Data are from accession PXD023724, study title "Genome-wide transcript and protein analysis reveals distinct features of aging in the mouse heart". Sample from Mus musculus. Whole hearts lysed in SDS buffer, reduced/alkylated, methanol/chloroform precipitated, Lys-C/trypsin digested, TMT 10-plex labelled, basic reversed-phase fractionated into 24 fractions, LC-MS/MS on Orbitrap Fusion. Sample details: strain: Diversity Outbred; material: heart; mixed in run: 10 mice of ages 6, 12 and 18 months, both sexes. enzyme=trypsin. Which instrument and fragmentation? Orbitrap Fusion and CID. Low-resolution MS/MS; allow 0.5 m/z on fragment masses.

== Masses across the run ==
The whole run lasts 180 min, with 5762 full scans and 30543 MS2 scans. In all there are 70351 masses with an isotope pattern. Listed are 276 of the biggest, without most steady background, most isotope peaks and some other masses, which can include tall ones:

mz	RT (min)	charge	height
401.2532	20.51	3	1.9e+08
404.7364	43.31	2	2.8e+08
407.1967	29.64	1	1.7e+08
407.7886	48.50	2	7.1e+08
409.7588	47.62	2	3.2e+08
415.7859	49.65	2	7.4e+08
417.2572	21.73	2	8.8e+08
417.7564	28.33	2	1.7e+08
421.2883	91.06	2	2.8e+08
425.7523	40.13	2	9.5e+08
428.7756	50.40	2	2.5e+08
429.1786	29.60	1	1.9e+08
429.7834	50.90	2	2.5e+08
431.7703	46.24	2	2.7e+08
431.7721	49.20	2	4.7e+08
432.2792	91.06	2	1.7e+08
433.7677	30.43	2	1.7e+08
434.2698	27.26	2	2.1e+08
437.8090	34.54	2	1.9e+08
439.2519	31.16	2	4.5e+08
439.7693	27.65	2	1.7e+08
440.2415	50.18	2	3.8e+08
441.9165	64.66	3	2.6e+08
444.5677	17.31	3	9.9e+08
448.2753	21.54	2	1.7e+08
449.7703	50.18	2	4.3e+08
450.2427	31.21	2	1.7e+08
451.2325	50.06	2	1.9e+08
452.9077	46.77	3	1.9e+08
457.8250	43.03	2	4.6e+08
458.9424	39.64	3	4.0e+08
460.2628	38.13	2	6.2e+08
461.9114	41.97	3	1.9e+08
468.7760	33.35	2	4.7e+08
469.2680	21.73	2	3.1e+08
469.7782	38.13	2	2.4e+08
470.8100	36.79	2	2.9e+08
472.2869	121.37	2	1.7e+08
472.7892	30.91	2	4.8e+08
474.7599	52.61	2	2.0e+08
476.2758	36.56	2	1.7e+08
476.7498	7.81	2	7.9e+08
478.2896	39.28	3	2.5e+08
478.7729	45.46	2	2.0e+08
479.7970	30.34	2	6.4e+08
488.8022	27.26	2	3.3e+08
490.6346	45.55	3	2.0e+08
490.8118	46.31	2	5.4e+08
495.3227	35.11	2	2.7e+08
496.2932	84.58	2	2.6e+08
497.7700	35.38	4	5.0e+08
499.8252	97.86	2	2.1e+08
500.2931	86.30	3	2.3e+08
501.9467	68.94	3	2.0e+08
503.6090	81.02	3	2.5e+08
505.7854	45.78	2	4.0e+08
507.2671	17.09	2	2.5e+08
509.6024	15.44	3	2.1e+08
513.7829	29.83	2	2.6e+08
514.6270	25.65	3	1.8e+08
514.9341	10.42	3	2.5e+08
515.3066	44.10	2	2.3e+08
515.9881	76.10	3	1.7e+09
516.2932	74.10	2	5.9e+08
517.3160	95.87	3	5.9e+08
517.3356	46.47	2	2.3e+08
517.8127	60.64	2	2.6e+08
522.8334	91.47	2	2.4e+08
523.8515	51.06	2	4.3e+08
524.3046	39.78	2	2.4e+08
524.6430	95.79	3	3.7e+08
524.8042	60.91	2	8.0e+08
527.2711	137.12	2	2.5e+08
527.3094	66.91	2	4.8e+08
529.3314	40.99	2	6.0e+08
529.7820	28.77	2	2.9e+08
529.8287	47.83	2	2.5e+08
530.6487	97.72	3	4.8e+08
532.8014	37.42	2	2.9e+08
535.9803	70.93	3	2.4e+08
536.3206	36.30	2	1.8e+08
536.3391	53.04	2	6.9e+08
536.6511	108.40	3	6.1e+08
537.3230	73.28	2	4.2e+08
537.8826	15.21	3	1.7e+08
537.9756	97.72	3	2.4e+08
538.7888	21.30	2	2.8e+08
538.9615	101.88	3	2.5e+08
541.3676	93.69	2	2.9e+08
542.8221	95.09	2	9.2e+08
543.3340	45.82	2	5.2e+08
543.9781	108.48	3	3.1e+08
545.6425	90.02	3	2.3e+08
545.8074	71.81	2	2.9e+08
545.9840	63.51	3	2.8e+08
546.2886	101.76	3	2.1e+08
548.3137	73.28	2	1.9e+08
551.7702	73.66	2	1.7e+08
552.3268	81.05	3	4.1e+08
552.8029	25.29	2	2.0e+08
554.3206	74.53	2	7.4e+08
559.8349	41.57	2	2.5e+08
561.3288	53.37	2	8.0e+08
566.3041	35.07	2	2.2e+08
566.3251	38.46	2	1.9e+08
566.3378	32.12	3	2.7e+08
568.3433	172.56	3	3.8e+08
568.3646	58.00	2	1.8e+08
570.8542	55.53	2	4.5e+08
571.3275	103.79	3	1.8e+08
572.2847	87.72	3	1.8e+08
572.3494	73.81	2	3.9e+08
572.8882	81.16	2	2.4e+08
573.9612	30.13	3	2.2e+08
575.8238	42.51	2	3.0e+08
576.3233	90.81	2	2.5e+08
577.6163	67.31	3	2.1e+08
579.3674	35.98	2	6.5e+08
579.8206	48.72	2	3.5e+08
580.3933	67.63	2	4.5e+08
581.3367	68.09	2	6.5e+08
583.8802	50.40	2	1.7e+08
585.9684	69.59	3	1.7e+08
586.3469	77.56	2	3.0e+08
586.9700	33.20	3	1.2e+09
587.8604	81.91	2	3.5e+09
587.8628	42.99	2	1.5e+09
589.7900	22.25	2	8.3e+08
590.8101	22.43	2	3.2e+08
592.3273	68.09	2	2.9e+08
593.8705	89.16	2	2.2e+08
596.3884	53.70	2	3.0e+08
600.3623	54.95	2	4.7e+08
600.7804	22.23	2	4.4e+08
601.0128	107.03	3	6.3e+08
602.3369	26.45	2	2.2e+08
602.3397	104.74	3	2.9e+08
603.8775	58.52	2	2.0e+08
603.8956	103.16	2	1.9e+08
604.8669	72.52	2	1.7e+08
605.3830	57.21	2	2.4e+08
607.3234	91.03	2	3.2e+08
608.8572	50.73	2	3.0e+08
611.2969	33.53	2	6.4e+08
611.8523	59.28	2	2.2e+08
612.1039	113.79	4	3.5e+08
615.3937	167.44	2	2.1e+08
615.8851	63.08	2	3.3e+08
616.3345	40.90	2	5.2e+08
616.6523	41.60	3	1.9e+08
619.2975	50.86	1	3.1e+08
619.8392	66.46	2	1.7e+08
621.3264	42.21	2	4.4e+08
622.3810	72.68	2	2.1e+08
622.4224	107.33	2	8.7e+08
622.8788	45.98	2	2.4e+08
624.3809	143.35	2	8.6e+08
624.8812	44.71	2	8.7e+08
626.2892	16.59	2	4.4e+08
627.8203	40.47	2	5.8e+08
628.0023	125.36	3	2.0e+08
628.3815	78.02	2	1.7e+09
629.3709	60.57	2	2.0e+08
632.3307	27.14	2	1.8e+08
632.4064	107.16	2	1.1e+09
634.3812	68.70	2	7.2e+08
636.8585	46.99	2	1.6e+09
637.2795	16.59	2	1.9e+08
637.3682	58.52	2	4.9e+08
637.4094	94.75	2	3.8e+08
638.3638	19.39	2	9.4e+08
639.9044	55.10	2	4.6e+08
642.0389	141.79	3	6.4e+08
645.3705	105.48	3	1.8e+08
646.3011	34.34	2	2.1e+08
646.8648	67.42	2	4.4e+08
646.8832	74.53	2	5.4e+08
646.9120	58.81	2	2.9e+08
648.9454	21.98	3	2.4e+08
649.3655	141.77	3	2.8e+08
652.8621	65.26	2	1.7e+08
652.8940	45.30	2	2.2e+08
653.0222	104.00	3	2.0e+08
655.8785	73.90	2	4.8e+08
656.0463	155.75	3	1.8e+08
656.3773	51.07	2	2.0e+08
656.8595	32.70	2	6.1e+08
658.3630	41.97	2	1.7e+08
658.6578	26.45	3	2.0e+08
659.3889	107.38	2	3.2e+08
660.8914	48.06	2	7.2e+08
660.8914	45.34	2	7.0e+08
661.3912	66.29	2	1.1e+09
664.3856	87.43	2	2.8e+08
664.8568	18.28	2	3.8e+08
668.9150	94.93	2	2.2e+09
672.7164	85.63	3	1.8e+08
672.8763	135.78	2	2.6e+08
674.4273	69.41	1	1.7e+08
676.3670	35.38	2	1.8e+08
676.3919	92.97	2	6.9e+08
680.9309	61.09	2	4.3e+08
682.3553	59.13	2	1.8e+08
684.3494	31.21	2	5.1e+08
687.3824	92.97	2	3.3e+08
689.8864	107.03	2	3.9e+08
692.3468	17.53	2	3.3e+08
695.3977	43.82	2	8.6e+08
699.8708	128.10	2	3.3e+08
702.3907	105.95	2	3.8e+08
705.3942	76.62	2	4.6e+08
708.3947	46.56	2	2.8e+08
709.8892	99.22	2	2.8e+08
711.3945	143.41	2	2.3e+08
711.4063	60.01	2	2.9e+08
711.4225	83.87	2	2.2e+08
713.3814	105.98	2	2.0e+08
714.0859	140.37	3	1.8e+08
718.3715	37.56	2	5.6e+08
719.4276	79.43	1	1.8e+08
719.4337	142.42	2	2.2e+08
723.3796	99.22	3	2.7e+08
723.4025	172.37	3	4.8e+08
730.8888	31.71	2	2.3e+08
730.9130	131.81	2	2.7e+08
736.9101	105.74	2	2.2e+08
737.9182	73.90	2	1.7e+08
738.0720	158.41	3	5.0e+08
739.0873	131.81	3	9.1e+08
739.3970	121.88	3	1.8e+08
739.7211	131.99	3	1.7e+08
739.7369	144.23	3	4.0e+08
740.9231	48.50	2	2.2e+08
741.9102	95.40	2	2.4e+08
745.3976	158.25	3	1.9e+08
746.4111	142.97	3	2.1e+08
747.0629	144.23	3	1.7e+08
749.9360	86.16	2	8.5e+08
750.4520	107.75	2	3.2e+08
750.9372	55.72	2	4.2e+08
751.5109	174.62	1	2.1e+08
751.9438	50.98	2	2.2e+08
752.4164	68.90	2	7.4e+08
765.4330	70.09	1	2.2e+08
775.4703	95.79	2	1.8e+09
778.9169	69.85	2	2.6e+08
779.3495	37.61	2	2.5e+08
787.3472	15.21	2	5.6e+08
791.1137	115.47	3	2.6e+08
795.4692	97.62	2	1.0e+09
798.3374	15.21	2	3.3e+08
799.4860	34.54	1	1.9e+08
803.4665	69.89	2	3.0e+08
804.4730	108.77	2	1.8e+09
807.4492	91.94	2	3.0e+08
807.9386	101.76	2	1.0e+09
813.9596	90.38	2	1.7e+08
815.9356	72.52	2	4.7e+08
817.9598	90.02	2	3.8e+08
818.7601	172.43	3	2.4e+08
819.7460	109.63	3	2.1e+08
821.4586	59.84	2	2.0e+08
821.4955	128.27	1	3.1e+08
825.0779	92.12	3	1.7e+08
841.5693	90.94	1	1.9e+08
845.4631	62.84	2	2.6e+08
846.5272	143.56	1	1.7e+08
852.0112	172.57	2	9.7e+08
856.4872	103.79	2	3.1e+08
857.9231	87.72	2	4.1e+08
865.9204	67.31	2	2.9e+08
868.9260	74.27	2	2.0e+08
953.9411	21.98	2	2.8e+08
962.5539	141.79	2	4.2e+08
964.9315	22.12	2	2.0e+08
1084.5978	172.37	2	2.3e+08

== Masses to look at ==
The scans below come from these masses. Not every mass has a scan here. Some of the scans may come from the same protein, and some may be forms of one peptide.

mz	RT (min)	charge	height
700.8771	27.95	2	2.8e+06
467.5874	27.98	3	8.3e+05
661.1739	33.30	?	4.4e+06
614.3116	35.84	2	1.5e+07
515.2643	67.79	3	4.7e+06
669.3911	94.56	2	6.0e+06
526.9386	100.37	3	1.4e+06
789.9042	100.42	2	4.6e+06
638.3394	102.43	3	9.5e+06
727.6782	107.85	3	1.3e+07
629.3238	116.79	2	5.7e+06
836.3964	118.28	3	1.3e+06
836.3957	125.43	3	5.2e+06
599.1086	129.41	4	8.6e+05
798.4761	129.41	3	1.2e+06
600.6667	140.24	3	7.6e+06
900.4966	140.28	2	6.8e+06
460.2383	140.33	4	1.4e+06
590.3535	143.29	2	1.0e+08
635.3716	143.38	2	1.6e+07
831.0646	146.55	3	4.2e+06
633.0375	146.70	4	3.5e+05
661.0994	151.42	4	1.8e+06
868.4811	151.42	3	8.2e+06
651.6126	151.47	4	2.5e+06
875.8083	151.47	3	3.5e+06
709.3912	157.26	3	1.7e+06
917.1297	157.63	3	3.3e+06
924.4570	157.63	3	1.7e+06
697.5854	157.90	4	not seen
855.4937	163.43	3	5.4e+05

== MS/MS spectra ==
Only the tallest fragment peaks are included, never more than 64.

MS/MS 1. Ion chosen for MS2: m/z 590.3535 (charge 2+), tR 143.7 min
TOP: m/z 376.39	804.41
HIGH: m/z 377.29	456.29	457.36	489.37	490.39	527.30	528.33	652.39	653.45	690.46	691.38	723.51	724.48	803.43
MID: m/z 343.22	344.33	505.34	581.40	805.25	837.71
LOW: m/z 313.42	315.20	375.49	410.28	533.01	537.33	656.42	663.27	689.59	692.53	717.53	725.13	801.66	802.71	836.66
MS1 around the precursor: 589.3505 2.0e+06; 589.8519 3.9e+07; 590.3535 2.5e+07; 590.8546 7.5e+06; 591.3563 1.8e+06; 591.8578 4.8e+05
Proposed sequence: (+42.01)-MGLLAYLK(+229.16)
Est. probability: 98%
Protein: 1-acyl-sn-glycerol-3-phosphate acyltransferase gamma (Agpat3, Q9D517)
Fragment assignments: 376.39 [y1]; 804.41 [b7]; 489.37 [y2]; 691.38 [b6]; 377.29 [y1 iso1]; 652.39 [y3]; 723.51 [y4]; 581.40 [p-H2O++]; 805.25 [b7 iso1]; 692.53 [b6 iso1]

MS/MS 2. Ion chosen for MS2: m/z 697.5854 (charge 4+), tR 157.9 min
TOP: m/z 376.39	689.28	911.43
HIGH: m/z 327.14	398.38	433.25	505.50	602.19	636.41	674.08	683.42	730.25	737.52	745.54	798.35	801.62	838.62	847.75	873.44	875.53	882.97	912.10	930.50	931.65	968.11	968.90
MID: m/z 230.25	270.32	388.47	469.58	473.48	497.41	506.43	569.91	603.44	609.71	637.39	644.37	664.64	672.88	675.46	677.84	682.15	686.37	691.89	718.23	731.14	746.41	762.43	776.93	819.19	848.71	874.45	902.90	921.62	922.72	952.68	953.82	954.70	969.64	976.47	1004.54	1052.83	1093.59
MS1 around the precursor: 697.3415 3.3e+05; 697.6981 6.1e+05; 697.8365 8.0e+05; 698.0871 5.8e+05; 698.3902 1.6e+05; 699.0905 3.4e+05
Proposed sequence: unidentified

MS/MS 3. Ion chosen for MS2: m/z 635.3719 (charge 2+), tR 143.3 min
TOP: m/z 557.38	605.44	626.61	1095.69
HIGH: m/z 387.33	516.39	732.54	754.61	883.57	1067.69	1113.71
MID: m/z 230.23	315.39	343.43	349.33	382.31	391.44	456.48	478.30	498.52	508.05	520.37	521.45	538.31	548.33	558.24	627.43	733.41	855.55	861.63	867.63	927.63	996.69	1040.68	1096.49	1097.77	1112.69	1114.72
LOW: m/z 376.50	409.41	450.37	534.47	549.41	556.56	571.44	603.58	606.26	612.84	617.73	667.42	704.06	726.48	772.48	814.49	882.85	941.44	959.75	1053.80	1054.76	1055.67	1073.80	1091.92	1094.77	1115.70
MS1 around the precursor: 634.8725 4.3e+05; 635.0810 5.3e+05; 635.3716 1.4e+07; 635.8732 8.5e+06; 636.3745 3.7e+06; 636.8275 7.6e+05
Proposed sequence: (+229.16)-LLFEELVR, carrying a sodium ion in place of a proton (+21.982 Da) at an undetermined site
Est. probability: 90%
Protein: a variant or close relative of Pyruvate kinase PKM (Pkm, P52480)
Fragment assignments: 626.61 [p-H2O++]; 1095.69 [b7]; 754.61 [b4]; 883.57 [b5]; 1067.69 [a7]; 387.33 [y3]; 516.39 [y4]; 1096.49 [b7 iso1]; 855.55 [a5]; 456.48 [b2]; 996.69 [b6]; 927.63 [y7]; 343.43 [b1]; 498.52 [y4-H2O]; 315.39 [a1]; 667.42 [y5]; 814.49 [y6]; 603.58 [b3]

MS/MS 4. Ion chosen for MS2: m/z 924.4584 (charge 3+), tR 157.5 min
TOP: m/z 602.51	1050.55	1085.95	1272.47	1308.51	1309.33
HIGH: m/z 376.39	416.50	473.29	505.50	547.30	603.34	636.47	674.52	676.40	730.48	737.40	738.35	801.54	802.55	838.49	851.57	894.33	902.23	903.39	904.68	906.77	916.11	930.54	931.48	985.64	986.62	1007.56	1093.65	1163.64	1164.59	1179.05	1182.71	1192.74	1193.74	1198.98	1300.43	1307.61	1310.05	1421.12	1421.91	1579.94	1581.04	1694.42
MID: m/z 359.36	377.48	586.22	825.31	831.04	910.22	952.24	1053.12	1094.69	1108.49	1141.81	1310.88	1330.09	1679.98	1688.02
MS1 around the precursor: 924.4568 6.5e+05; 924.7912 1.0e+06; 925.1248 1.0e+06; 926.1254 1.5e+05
Proposed sequence: no reliable match

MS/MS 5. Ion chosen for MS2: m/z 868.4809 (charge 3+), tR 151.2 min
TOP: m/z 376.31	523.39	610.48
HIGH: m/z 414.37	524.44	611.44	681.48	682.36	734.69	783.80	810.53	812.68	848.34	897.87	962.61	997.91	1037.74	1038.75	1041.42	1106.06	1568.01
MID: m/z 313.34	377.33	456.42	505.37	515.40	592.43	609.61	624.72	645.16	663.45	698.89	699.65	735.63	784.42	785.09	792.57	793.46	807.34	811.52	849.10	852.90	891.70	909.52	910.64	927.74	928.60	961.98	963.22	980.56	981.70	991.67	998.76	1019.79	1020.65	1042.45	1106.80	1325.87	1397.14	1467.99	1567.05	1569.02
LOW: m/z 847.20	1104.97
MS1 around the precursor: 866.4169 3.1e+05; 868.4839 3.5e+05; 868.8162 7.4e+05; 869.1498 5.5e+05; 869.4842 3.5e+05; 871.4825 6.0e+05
Proposed sequence: (+229.16)-LAPITSDPTEAAAVGAVEASFK(+229.16)
Est. probability: 99%
Protein: Pyruvate kinase PKM (Pkm, P52480)
Fragment assignments: 523.39 [y2]; 376.31 [y1]; 610.48 [y3]; 997.91 [b19++]; 848.34 [b16++]; 1041.42 [b20++]; 897.87 [b17++]; 810.53 [y5]; 524.44 [y2 iso1]; 681.48 [y4]; 734.69 [b13++]; 812.68 [b15++ or b6]; 1037.74 [y8]; 611.44 [y3 iso1]; 414.37 [b2]; 783.80 [b14++]; 682.36 [y4 iso1]; 663.45 [b11++ or y4-H2O]; 909.52 [y6]; 811.52 [y5 iso1]; 981.70 [y18-H2O++]; 1567.05 [b14]; 592.43 [y3-H2O]; 698.89 [b12++]; 980.56 [y7]; 927.74 [b7]; 377.33 [y1 iso1]; 1467.99 [b13]; 792.57 [y5-H2O]; 505.37 [y2-H2O]; 928.60 [b7 iso1]; 1325.87 [b11]

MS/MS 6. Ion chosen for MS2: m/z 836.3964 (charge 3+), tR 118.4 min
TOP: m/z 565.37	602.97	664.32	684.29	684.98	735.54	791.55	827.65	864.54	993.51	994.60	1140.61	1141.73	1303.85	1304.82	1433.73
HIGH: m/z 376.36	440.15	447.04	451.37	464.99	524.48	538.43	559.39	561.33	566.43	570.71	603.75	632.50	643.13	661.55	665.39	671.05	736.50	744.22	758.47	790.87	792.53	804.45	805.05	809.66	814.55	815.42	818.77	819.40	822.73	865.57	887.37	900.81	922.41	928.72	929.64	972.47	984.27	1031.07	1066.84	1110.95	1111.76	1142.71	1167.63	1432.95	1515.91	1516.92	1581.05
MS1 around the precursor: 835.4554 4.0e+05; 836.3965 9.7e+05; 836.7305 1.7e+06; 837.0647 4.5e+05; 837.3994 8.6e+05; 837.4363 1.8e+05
Proposed sequence: (+229.16)-SIETMHM(+15.99)EYFEEAVNYLR
Est. probability: 98%
Protein: Acyl-coenzyme A thioesterase 2, mitochondrial (Acot2, Q9QYR9)
Fragment assignments: 1140.61 [y9]; 602.97 [b8++]; 864.54 [y7]; 791.55 [b5]; 1303.85 [y10]; 565.37 [y4]; 1304.82 [y10 iso1]; 993.51 [y8]; 1141.73 [y9 iso1]; 664.32 [y5]; 735.54 [y6]; 994.60 [y8 iso1]; 684.29 [b9++]; 538.43 [b7++]; 464.99 [b6++]; 822.73 [b11++]; 887.37 [b12++]; 559.39 [b3]; 928.72 [b6]; 792.53 [b5 iso1]; 865.57 [y7 iso1]; 566.43 [y4 iso1]; 451.37 [y3]; 929.64 [b6 iso1]; 665.39 [y5 iso1]; 922.41 [b13++]; 632.50 [a4]; 1110.95 [b16++]; 1432.95 [y11]; 570.71 [y9++]

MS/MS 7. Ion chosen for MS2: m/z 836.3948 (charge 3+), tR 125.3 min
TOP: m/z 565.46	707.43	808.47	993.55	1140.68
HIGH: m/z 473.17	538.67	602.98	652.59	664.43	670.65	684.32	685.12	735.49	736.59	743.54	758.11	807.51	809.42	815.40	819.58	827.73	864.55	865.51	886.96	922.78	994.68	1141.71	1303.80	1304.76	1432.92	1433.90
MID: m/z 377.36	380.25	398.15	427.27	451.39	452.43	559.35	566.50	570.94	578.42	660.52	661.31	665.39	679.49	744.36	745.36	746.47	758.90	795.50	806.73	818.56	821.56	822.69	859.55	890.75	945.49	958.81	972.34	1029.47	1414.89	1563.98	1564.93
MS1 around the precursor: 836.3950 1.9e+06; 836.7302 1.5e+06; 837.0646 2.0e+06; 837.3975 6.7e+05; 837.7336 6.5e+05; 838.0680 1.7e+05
Same precursor as scan 6, but 7 min later. A modification may sit on another residue here, which would move the fragments between the two sites. Shared peaks include scan 6's y4, y5, y6, y7, y8, y9, y9++ and y10.
Proposed sequence: (+229.16)-SIETM(+15.99)HMEYFEEAVNYLR
Est. probability: 98%
Protein: Acyl-coenzyme A thioesterase 2, mitochondrial (Acot2, Q9QYR9)
Fragment assignments: 993.55 [y8]; 565.46 [y4]; 1140.68 [y9]; 602.98 [b8++]; 807.51 [b5]; 664.43 [y5]; 864.55 [y7]; 684.32 [b9++]; 922.78 [b13++]; 994.68 [y8 iso1]; 1303.80 [y10]; 735.49 [y6]; 758.11 [b10++]; 652.59 [y10++]; 865.51 [y7 iso1]; 886.96 [b12++]; 736.59 [y6 iso1]; 972.34 [b14++]; 660.52 [b4]; 570.94 [y9++]; 665.39 [y5 iso1]; 559.35 [b3]; 566.50 [y4 iso1]; 451.39 [y3]; 1414.89 [y11-H2O]

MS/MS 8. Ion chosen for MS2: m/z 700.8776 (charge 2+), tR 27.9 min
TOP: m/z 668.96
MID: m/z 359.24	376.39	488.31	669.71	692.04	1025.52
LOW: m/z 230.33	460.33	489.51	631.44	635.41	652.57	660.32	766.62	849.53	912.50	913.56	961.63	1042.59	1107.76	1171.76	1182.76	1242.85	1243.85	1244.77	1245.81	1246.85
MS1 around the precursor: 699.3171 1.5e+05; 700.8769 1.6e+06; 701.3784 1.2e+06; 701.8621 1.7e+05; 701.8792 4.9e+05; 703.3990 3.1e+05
Proposed sequence: (+229.16)-EEM(+15.99)NYIK(+229.16)
Est. probability: 99%
Protein: Myocardial zonula adherens protein (Myzap, Q3UIJ9)
Fragment assignments: 692.04 [p-H2O++]; 376.39 [y1]; 359.24 [b1]; 488.31 [b2]; 912.50 [b5]; 460.33 [a2]; 652.57 [y3]

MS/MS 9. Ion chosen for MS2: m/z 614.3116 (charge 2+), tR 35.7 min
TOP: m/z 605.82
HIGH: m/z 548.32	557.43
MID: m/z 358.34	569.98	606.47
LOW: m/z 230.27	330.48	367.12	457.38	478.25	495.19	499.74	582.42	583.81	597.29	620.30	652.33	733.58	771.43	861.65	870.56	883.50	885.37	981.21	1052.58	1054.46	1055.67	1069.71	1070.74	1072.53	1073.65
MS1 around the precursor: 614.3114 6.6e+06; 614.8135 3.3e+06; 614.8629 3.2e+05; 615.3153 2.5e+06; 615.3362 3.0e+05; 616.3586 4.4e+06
Proposed sequence: (+229.16)-QVYIQPDN + a sodium ion in place of a proton (+21.982 Da) (site open)
Est. probability: 75%
Protein: F-actin-capping protein subunit beta (Capzb, P47757), if the peptide is right
Fragment assignments: 358.34 [b1]; 870.56 [y7]

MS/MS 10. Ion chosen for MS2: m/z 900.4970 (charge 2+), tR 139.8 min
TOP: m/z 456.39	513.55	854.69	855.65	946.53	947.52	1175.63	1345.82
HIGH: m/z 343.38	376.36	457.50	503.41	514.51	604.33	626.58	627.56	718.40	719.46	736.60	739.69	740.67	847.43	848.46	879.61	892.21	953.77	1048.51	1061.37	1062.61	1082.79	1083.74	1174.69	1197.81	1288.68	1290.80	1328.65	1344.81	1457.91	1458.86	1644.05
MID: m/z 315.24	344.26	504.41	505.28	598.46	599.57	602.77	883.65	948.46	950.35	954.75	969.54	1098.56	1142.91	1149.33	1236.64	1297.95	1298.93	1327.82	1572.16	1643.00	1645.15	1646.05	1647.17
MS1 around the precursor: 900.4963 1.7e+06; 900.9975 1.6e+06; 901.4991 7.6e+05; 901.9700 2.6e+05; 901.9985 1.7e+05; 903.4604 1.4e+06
Proposed sequence: (+229.16)-LLGILDVENTPC(+57.02)AR
Est. probability: 99%
Protein: Cytochrome c oxidase assembly protein COX20, mitochondrial (Cox20, Q9D7J4)
Fragment assignments: 946.53 [y8]; 854.69 [b6]; 456.39 [b2]; 513.55 [b3]; 626.58 [b4]; 343.38 [b1]; 739.69 [b5]; 718.40 [y6]; 1174.69 [y10]; 457.50 [b2 iso1]; 503.41 [y4]; 1457.91 [y13]; 953.77 [b7]; 740.67 [b5 iso1]; 1082.79 [b8]; 514.51 [b3 iso1]; 847.43 [y7]; 1344.81 [y12]; 604.33 [y5]; 315.24 [a1]; 954.75 [b7 iso1]; 1297.95 [b10]; 1327.82 [y12-NH3]

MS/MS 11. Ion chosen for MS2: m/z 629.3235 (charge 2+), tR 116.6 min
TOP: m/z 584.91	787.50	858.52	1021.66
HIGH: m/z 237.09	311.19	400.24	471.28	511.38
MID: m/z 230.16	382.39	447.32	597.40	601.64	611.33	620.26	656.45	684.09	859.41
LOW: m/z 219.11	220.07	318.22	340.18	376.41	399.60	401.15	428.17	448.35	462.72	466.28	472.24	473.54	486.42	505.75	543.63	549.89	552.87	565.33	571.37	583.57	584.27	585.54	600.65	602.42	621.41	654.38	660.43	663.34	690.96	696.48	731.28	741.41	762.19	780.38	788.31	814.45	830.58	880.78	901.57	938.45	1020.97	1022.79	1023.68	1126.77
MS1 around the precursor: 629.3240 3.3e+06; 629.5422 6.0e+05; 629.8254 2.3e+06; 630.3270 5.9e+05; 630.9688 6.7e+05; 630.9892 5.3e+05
Proposed sequence: (+229.16)-VVDLMAYM(+15.99)A
Est. probability: 99%
Protein: Glyceraldehyde-3-phosphate dehydrogenase (Gapdh, P16858)
Fragment assignments: 1021.66 [b7]; 858.52 [b6]; 787.50 [b5]; 471.28 [y4]; 400.24 [y3]; 237.09 [y2]; 620.26 [p-H2O++]; 656.45 [b4]; 859.41 [b6 iso1]; 584.27 [y5-H2O]; 220.07 [y2-NH3]; 1022.79 [b7 iso1]; 219.11 [y2-H2O]; 472.24 [y4 iso1]; 788.31 [b5 iso1]; 830.58 [a6]; 401.15 [y3 iso1]

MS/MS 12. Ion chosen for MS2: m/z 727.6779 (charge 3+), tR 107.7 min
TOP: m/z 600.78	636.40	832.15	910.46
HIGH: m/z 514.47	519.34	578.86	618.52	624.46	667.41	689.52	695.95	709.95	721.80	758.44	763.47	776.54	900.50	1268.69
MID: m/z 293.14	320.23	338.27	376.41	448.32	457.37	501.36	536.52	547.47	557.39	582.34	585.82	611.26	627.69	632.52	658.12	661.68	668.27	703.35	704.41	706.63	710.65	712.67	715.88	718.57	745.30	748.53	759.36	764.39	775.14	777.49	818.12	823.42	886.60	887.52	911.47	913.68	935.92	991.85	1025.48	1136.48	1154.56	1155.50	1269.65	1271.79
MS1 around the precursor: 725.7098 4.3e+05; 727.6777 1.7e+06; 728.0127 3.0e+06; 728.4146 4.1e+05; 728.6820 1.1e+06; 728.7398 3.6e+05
Proposed sequence: (+229.16)-GLFAASHNEDFPFHAEY
Est. probability: 99%
Protein: aldose reductase (Akr1b10, Q8BIV6)
Fragment assignments: 636.40 [b10++]; 832.15 [b13++]; 600.78 [b14+++]; 910.46 [y7]; 763.47 [y6]; 776.54 [b6]; 667.41 [b16+++]; 709.95 [b11++]; 624.46 [b15+++]; 519.34 [y4]; 758.44 [b12++]; 514.47 [b8++]; 689.52 [b5]; 721.80 [p-H2O+++]; 1268.69 [y10]; 900.50 [b14++]; 618.52 [b4]; 578.86 [b9++]; 911.47 [y7 iso1]; 1154.56 [y9]; 818.12 [y14++]; 1025.48 [y8]; 627.69 [b10-H2O++]; 501.36 [y4-H2O]; 457.37 [b7++]; 547.47 [b3]; 703.35 [y11++]; 1269.65 [y10 iso1]; 913.68 [b7]; 764.39 [y6 iso1]; 777.49 [b6 iso1]; 293.14 [y2-H2O]; 1271.79 [b10]; 1155.50 [y9 iso1]; 748.53 [a6]

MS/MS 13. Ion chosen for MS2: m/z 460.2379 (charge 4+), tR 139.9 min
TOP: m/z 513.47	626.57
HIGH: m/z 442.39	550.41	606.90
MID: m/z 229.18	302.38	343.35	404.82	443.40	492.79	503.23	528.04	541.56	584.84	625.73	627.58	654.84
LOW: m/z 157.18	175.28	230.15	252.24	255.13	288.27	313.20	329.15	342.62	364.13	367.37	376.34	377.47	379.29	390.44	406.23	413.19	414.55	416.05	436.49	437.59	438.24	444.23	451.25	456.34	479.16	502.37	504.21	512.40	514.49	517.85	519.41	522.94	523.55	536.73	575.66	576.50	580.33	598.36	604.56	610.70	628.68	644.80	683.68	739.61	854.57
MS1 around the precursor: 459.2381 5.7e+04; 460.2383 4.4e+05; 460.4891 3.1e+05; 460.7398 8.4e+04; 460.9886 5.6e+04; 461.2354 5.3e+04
Relative to scan 10, the neutral mass is about 37.94 Da heavier. The peaks in common include scan 10's b1, b2, b3, b4, b6, y4 and y5.
Proposed sequence: (+229.16)-LLGILDVENTPC(+57.02)AR and a calcium ion in place of two protons (+37.947 Da), position not fixed by the fragments
Est. probability: 90%
Protein: Cytochrome c oxidase assembly protein COX20, mitochondrial (Cox20, Q9D7J4)
Fragment assignments: 626.57 [b4]; 513.47 [b3]; 550.41 [y9++]; 606.90 [y10++]; 343.35 [b1]; 503.23 [y4]; 492.79 [y8++]; 627.58 [b4 iso1]; 604.56 [y5]; 514.49 [b3 iso1]; 456.34 [b2]; 175.28 [y1]; 854.57 [b6]; 504.21 [y4 iso1]

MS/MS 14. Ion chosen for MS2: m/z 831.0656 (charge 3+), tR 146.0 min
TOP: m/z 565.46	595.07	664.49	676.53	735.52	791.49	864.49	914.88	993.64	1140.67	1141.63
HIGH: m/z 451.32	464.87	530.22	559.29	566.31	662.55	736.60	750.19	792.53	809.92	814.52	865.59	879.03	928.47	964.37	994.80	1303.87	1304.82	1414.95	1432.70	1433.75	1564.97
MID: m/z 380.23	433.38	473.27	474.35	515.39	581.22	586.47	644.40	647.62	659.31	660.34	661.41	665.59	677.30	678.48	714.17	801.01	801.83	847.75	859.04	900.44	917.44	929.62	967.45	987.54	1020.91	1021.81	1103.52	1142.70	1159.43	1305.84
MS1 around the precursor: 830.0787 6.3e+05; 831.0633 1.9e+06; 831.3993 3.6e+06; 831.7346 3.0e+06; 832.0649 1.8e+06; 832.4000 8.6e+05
Compared with scan 7, this peptide measures about 15.99 Da lighter. The peaks in common include that scan's y3, y4, y5, y6, y7, y8, y9 and y10. Moved by the same mass, divided by the ion's charge: that scan's b5 to 791.49, b8++ to 595.07, b9++ to 676.53, b10++ to 750.19, b12++ to 879.03.
Proposed sequence: (+229.16)-SIETMHMEYFEEAVNYLR
Est. probability: 99%
Protein: Acyl-coenzyme A thioesterase 2, mitochondrial (Acot2, Q9QYR9)
Fragment assignments: 595.07 [b8++]; 1140.67 [y9]; 791.49 [b5]; 993.64 [y8]; 914.88 [b13++]; 676.53 [b9++]; 864.49 [y7]; 664.49 [y5]; 565.46 [y4]; 735.52 [y6]; 1141.63 [y9 iso1]; 1303.87 [y10]; 750.19 [b10++]; 792.53 [b5 iso1]; 928.47 [b6]; 994.80 [y8 iso1]; 1432.70 [y11]; 566.31 [y4 iso1]; 879.03 [b12++]; 736.60 [y6 iso1]; 814.52 [b11++]; 964.37 [b14++]; 464.87 [b6++]; 559.29 [b3]; 451.32 [y3]; 1159.43 [b17++]; 665.59 [y5 iso1]; 433.38 [y3-H2O]; 660.34 [b4]; 929.62 [b6 iso1]; 1020.91 [b15++]

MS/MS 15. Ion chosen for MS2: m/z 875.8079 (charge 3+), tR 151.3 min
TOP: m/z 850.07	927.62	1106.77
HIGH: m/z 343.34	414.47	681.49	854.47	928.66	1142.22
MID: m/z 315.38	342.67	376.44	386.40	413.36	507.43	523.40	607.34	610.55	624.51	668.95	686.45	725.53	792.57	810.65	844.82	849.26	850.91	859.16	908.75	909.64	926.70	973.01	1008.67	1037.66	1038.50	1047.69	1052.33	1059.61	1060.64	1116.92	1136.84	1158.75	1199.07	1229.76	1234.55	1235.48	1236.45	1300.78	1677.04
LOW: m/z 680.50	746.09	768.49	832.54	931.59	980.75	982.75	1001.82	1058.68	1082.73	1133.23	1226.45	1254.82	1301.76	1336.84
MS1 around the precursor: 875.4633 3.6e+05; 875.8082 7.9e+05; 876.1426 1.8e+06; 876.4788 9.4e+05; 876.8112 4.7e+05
Proposed sequence: not identified

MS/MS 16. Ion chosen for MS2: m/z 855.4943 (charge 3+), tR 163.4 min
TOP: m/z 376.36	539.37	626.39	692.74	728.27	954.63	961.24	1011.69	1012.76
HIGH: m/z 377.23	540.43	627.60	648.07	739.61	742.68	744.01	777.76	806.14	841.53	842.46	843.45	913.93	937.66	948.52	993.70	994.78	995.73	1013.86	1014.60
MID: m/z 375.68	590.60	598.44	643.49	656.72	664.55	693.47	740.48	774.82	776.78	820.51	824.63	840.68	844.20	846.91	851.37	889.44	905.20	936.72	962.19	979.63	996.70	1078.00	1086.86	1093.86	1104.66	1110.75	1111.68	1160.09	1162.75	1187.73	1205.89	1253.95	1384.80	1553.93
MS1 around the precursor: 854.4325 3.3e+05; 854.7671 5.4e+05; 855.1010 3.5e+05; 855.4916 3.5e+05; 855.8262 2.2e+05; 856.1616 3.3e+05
Proposed sequence: (+229.16)-GITAAVVIN(+0.98)GSVAAVGNTISYK(+229.16)
Est. probability: 90%
Protein: Acyl-coenzyme A thioesterase 2, mitochondrial (Acot2, Q9QYR9) (or a close relative)
Fragment assignments: 626.39 [y3]; 1011.69 [y7]; 728.27 [b14++]; 954.63 [y6 or b8]; 961.24 [b19-H2O++]; 539.37 [y2]; 692.74 [b13++]; 376.36 [y1]; 777.76 [b15++]; 540.43 [y2 iso1]; 739.61 [y4 or y13-H2O++]; 806.14 [y14++ or b16++]; 648.07 [b12-H2O++]; 841.53 [b7]; 937.66 [y6-NH3 or b8-NH3]; 842.46 [b7 iso1]; 840.68 [y5]; 643.49 [b5]; 936.72 [b8-H2O or y6-H2O]; 598.44 [b11-H2O++]; 1553.93 [b15]; 1110.75 [y8]; 1111.68 [y8 iso1]

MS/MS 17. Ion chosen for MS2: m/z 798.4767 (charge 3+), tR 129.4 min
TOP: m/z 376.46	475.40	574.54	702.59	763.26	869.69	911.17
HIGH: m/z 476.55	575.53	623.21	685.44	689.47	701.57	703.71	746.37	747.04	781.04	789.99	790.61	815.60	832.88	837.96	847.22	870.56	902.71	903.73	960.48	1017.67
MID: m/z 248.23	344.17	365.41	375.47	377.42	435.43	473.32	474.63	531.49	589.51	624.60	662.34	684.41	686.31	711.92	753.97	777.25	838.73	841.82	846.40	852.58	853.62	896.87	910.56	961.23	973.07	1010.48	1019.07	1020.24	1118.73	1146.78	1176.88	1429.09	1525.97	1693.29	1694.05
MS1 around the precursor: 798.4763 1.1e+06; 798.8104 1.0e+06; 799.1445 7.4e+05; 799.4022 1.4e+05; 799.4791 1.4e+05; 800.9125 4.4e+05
Proposed sequence: (+229.16)-RAELGLPPLAEDSIQVVK(+229.16)
Est. probability: 99%
Protein: Striatin-interacting proteins 2 (Strip2, Q8C9H6)
Fragment assignments: 475.40 [y2]; 869.69 [b6]; 574.54 [y3]; 702.59 [y4]; 376.46 [y1]; 763.26 [y12++]; 902.71 [y6]; 960.48 [b16++]; 870.56 [b6 iso1]; 575.53 [y3 iso1]; 476.55 [y2 iso1]; 703.71 [y4 iso1]; 746.37 [b12++]; 903.73 [y6 iso1]; 815.60 [y5]; 1017.67 [y7]; 789.99 [b13++]; 781.04 [b13-H2O++]; 1146.78 [y8]; 377.42 [y1 iso1]; 846.40 [b14++]; 624.60 [b10++]; 435.43 [b6++]; 910.56 [b15++]; 753.97 [y12-H2O++]; 1176.88 [b9]; 852.58 [b6-NH3]

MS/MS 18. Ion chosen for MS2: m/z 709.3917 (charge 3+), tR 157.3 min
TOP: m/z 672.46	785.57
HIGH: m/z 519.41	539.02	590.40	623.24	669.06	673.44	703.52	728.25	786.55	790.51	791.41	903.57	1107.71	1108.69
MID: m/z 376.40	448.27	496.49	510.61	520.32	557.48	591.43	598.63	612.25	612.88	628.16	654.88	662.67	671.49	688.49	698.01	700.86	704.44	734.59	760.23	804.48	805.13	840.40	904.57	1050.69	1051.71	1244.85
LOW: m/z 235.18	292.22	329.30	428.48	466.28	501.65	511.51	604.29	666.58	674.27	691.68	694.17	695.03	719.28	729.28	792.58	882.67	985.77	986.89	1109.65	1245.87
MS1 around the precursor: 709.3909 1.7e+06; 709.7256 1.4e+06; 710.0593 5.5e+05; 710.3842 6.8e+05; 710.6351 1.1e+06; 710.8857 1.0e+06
Proposed sequence: (+229.16)-VVEDLPHGFLSLAALC(+57.02)R
Est. probability: 99%
Protein: Hormone-sensitive lipase (Lipe, P54310)
Fragment assignments: 672.46 [b4]; 785.57 [b5 or y14++]; 790.51 [y7]; 673.44 [b4 iso1]; 1107.71 [y10]; 1108.69 [y10 iso1]; 903.57 [y8]; 728.25 [y13++]; 623.24 [y11++]; 590.40 [y5]; 791.41 [y7 iso1]; 669.06 [b10++]; 539.02 [b8++]; 703.52 [y6]; 519.41 [y4]; 510.61 [b7++]; 904.57 [y8 iso1]; 612.25 [b9++]; 671.49 [y12++]; 1050.69 [y9]; 591.43 [y5 iso1]; 1244.85 [y11]; 448.27 [y3]; 804.48 [b13++]; 520.32 [y4 iso1]; 704.44 [y6 iso1]; 557.48 [b3]; 1245.87 [y11 iso1]; 882.67 [b6]; 329.30 [b1]; 428.48 [b2]

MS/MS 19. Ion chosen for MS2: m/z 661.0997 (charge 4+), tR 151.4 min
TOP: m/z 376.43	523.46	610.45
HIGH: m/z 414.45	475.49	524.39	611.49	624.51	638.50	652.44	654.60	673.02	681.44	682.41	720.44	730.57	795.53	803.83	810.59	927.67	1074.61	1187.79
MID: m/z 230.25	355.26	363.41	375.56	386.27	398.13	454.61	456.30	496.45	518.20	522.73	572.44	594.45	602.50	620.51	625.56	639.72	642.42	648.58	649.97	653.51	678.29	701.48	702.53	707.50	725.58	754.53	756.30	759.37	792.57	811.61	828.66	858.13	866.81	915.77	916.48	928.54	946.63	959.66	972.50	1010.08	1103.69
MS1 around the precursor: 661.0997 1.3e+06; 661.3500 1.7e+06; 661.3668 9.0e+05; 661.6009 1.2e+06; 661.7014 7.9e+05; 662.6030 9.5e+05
Proposed sequence: none found

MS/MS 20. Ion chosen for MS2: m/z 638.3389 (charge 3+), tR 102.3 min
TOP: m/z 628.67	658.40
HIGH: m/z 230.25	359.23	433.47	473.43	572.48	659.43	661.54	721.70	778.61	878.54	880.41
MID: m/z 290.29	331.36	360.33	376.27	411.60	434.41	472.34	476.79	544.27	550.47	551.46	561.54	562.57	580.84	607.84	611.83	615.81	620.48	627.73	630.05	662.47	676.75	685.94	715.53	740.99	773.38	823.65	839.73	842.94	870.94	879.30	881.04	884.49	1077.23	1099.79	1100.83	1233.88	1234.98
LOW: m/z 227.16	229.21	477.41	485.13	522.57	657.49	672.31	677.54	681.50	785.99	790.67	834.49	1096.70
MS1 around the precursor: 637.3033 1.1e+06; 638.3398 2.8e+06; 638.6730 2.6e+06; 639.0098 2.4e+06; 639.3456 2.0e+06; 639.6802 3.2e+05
Proposed sequence: (+229.16)-EIADGLC(+57.02)LEVEGK(+229.16) with a sodium ion in place of a proton (+21.982 Da); the site is not settled
Est. probability: 90%
Protein: Translationally-controlled tumor protein (Tpt1, P63028)
Fragment assignments: 658.40 [b4]; 628.67 [y9++]; 659.43 [b4 iso1]; 359.23 [b1]; 433.47 [y2]; 661.54 [y4]; 721.70 [y11++]; 562.57 [y3]; 472.34 [b2]; 740.99 [b11++]; 662.47 [y4 iso1]; 376.27 [y1]; 360.33 [b1 iso1]; 434.41 [y2 iso1]; 715.53 [b5]; 685.94 [y10++]

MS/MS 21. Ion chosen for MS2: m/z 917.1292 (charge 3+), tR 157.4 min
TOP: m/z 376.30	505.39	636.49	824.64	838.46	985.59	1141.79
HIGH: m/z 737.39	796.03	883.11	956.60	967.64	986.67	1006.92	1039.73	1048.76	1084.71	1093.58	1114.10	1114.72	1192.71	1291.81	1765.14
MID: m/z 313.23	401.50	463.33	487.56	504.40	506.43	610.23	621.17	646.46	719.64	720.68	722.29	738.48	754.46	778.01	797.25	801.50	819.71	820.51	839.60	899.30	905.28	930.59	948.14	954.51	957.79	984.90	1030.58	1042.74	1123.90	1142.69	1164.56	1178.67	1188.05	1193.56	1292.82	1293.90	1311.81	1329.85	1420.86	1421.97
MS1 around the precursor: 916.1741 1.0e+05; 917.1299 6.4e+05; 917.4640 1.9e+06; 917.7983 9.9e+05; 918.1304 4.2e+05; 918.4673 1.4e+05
Proposed sequence: (+229.16)-WGEAGAEYVVESTGVFTTMEK(+229.16)
Est. probability: 99%
Protein: Glyceraldehyde-3-phosphate dehydrogenase (Gapdh, P16858)
Fragment assignments: 985.59 [y6]; 376.30 [y1]; 824.64 [b14-H2O++]; 505.39 [y2]; 636.49 [y3]; 838.46 [y5]; 1141.79 [y8]; 1048.76 [b18-H2O++]; 883.11 [b15++]; 737.39 [y4]; 956.60 [b16++]; 1114.10 [b19-H2O++]; 1192.71 [b9]; 1291.81 [b10]; 796.03 [b13-H2O++]; 986.67 [y6 iso1]; 1093.58 [b8]; 1006.92 [b17++]; 967.64 [y6-H2O]; 1084.71 [y7]; 1420.86 [b11]; 646.46 [b10++]; 930.59 [b7]; 506.43 [y2 iso1]; 1421.97 [b11 iso1]; 1292.82 [b10 iso1]; 1193.56 [b9 iso1]; 754.46 [b12++]; 1188.05 [b20++]; 801.50 [b6]; 1178.67 [b20-H2O++]; 738.48 [y4 iso1]; 839.60 [y5 iso1]; 401.50 [b6++]; 1142.69 [y8 iso1]; 1329.85 [y10]; 1311.81 [y10-H2O]

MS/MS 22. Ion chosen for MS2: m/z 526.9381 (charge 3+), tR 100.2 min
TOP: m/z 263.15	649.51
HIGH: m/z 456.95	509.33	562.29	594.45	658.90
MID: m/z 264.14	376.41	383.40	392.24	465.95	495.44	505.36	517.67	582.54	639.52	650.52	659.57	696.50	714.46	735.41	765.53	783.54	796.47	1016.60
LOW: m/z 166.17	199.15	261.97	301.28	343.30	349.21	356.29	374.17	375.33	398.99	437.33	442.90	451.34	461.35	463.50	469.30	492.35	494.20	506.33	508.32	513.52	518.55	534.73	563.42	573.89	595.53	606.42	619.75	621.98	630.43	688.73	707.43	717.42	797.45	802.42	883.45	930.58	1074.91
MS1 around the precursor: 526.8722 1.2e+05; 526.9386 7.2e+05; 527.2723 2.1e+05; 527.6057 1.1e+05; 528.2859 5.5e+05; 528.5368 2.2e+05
Proposed sequence: (+229.16)-APALGGSFSGLEPM(+15.99)
Est. probability: 99%
Protein: Acyl-coenzyme A thioesterase 2, mitochondrial (Acot2, Q9QYR9)
Fragment assignments: 263.15 [y2]; 649.51 [y6]; 509.33 [b9++]; 562.29 [y5]; 456.95 [b8-H2O++]; 594.45 [b11++]; 658.90 [b12++]; 783.54 [b7]; 505.36 [y4]; 392.24 [y3]; 582.54 [b4]; 765.53 [b7-H2O]; 650.52 [y6 iso1]; 465.95 [b8++]; 696.50 [b6]; 796.47 [y7]; 639.52 [b5]; 301.28 [b1]; 166.17 [y1]; 930.58 [b8]; 506.33 [y4 iso1]; 883.45 [y8]; 451.34 [b3-H2O]; 563.42 [y5 iso1]; 469.30 [b3]; 797.45 [y7 iso1]

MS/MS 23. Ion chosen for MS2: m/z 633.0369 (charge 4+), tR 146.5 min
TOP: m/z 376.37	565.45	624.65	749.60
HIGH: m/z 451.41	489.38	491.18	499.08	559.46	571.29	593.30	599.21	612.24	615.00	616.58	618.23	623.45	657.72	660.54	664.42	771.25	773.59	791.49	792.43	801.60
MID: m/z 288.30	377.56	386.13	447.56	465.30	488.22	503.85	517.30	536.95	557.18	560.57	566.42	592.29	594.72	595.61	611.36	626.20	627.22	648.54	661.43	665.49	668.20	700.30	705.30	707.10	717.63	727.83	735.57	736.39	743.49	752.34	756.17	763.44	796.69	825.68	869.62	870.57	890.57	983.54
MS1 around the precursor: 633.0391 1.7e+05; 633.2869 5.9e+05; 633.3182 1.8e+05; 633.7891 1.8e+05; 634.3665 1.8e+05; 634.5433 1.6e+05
Compared with scan 14, this peptide measures about 37.94 Da heavier. The peaks in common include that scan's b3, b4, b5, y3, y4, y5 and y6.
Proposed sequence: (+229.16)-SIETMHMEYFEEAVNYLR plus a calcium ion in place of two protons (+37.947 Da), site not determined
Est. probability: 90%
Protein: Acyl-coenzyme A thioesterase 2, mitochondrial (Acot2, Q9QYR9)
Fragment assignments: 565.45 [y4]; 559.46 [b3]; 660.54 [b4]; 791.49 [b5]; 801.60 [y12++]; 664.42 [y5]; 451.41 [y3]; 288.30 [y2]; 560.57 [b3 iso1]; 735.57 [y6]; 566.42 [y4 iso1]; 661.43 [b4 iso1]

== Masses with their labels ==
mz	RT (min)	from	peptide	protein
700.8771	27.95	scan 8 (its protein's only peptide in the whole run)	(+229.16)-EEM(+15.99)NYIK(+229.16)	Myzap (rests on one peptide)
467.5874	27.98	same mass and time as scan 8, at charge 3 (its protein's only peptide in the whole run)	(+229.16)-EEM(+15.99)NYIK(+229.16)	Myzap (rests on one peptide)
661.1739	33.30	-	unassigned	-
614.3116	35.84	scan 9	(+229.16)-QVYIQPDN and a sodium ion in place of a proton (+21.982 Da), position not fixed by the fragments (uncertain)	Capzb, if the peptide is right
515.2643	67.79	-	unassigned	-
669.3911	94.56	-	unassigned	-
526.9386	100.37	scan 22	(+229.16)-APALGGSFSGLEPM(+15.99)	Acot2
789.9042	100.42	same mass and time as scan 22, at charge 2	(+229.16)-APALGGSFSGLEPM(+15.99)	Acot2
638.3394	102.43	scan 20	(+229.16)-EIADGLC(+57.02)LEVEGK(+229.16) + a sodium ion in place of a proton (+21.982 Da) (site open)	Tpt1
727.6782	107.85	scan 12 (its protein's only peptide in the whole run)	(+229.16)-GLFAASHNEDFPFHAEY	Akr1b10 (rests on one peptide)
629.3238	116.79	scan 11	(+229.16)-VVDLMAYM(+15.99)A	Gapdh
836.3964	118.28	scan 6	(+229.16)-SIETMHM(+15.99)EYFEEAVNYLR	Acot2
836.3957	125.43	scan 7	(+229.16)-SIETM(+15.99)HMEYFEEAVNYLR	Acot2
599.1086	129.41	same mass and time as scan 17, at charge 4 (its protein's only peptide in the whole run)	(+229.16)-RAELGLPPLAEDSIQVVK(+229.16)	Strip2 (rests on one peptide)
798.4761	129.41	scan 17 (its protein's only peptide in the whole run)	(+229.16)-RAELGLPPLAEDSIQVVK(+229.16)	Strip2 (rests on one peptide)
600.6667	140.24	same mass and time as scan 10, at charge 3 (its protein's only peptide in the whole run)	(+229.16)-LLGILDVENTPC(+57.02)AR	Cox20 (rests on one peptide)
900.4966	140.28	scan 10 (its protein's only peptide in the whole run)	(+229.16)-LLGILDVENTPC(+57.02)AR	Cox20 (rests on one peptide)
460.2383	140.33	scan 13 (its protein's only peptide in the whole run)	(+229.16)-LLGILDVENTPC(+57.02)AR with a calcium ion in place of two protons (+37.947 Da); the site is not settled	Cox20 (rests on one peptide)
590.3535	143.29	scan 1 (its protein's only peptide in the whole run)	(+42.01)-MGLLAYLK(+229.16)	Agpat3 (rests on one peptide)
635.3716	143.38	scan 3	(+229.16)-LLFEELVR and a sodium ion in place of a proton (+21.982 Da), position not fixed by the fragments	a variant or close relative of Pkm
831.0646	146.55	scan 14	(+229.16)-SIETMHMEYFEEAVNYLR	Acot2
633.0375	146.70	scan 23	(+229.16)-SIETMHMEYFEEAVNYLR + a calcium ion in place of two protons (+37.947 Da) (site open)	Acot2
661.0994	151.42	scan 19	unassigned	-
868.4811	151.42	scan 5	(+229.16)-LAPITSDPTEAAAVGAVEASFK(+229.16)	Pkm
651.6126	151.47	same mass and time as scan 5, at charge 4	(+229.16)-LAPITSDPTEAAAVGAVEASFK(+229.16)	Pkm
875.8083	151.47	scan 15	unassigned	-
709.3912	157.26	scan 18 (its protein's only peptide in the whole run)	(+229.16)-VVEDLPHGFLSLAALC(+57.02)R	Lipe (rests on one peptide)
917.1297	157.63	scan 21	(+229.16)-WGEAGAEYVVESTGVFTTMEK(+229.16)	Gapdh
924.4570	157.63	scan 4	unassigned	-
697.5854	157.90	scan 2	unassigned	-
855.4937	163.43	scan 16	(+229.16)-GITAAVVIN(+0.98)GSVAAVGNTISYK(+229.16)	Acot2 (or a close relative)

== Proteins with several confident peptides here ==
- Scans 3 and 5: 2 peptides of Pyruvate kinase PKM (Pkm, P52480) or of its close relatives.
- Scans 6, 7, 14, 16, 22 and 23: 3 peptides of Acyl-coenzyme A thioesterase 2, mitochondrial (Acot2, Q9QYR9). These scans cover residues 106-119, 240-257 and 288-309 of its 453 residues. 1 of the peptides could also come from a close relative.
- Scans 11 and 21: 2 peptides of Glyceraldehyde-3-phosphate dehydrogenase (Gapdh, P16858). These scans cover residues 85-105 and 322-330 of its 333 residues.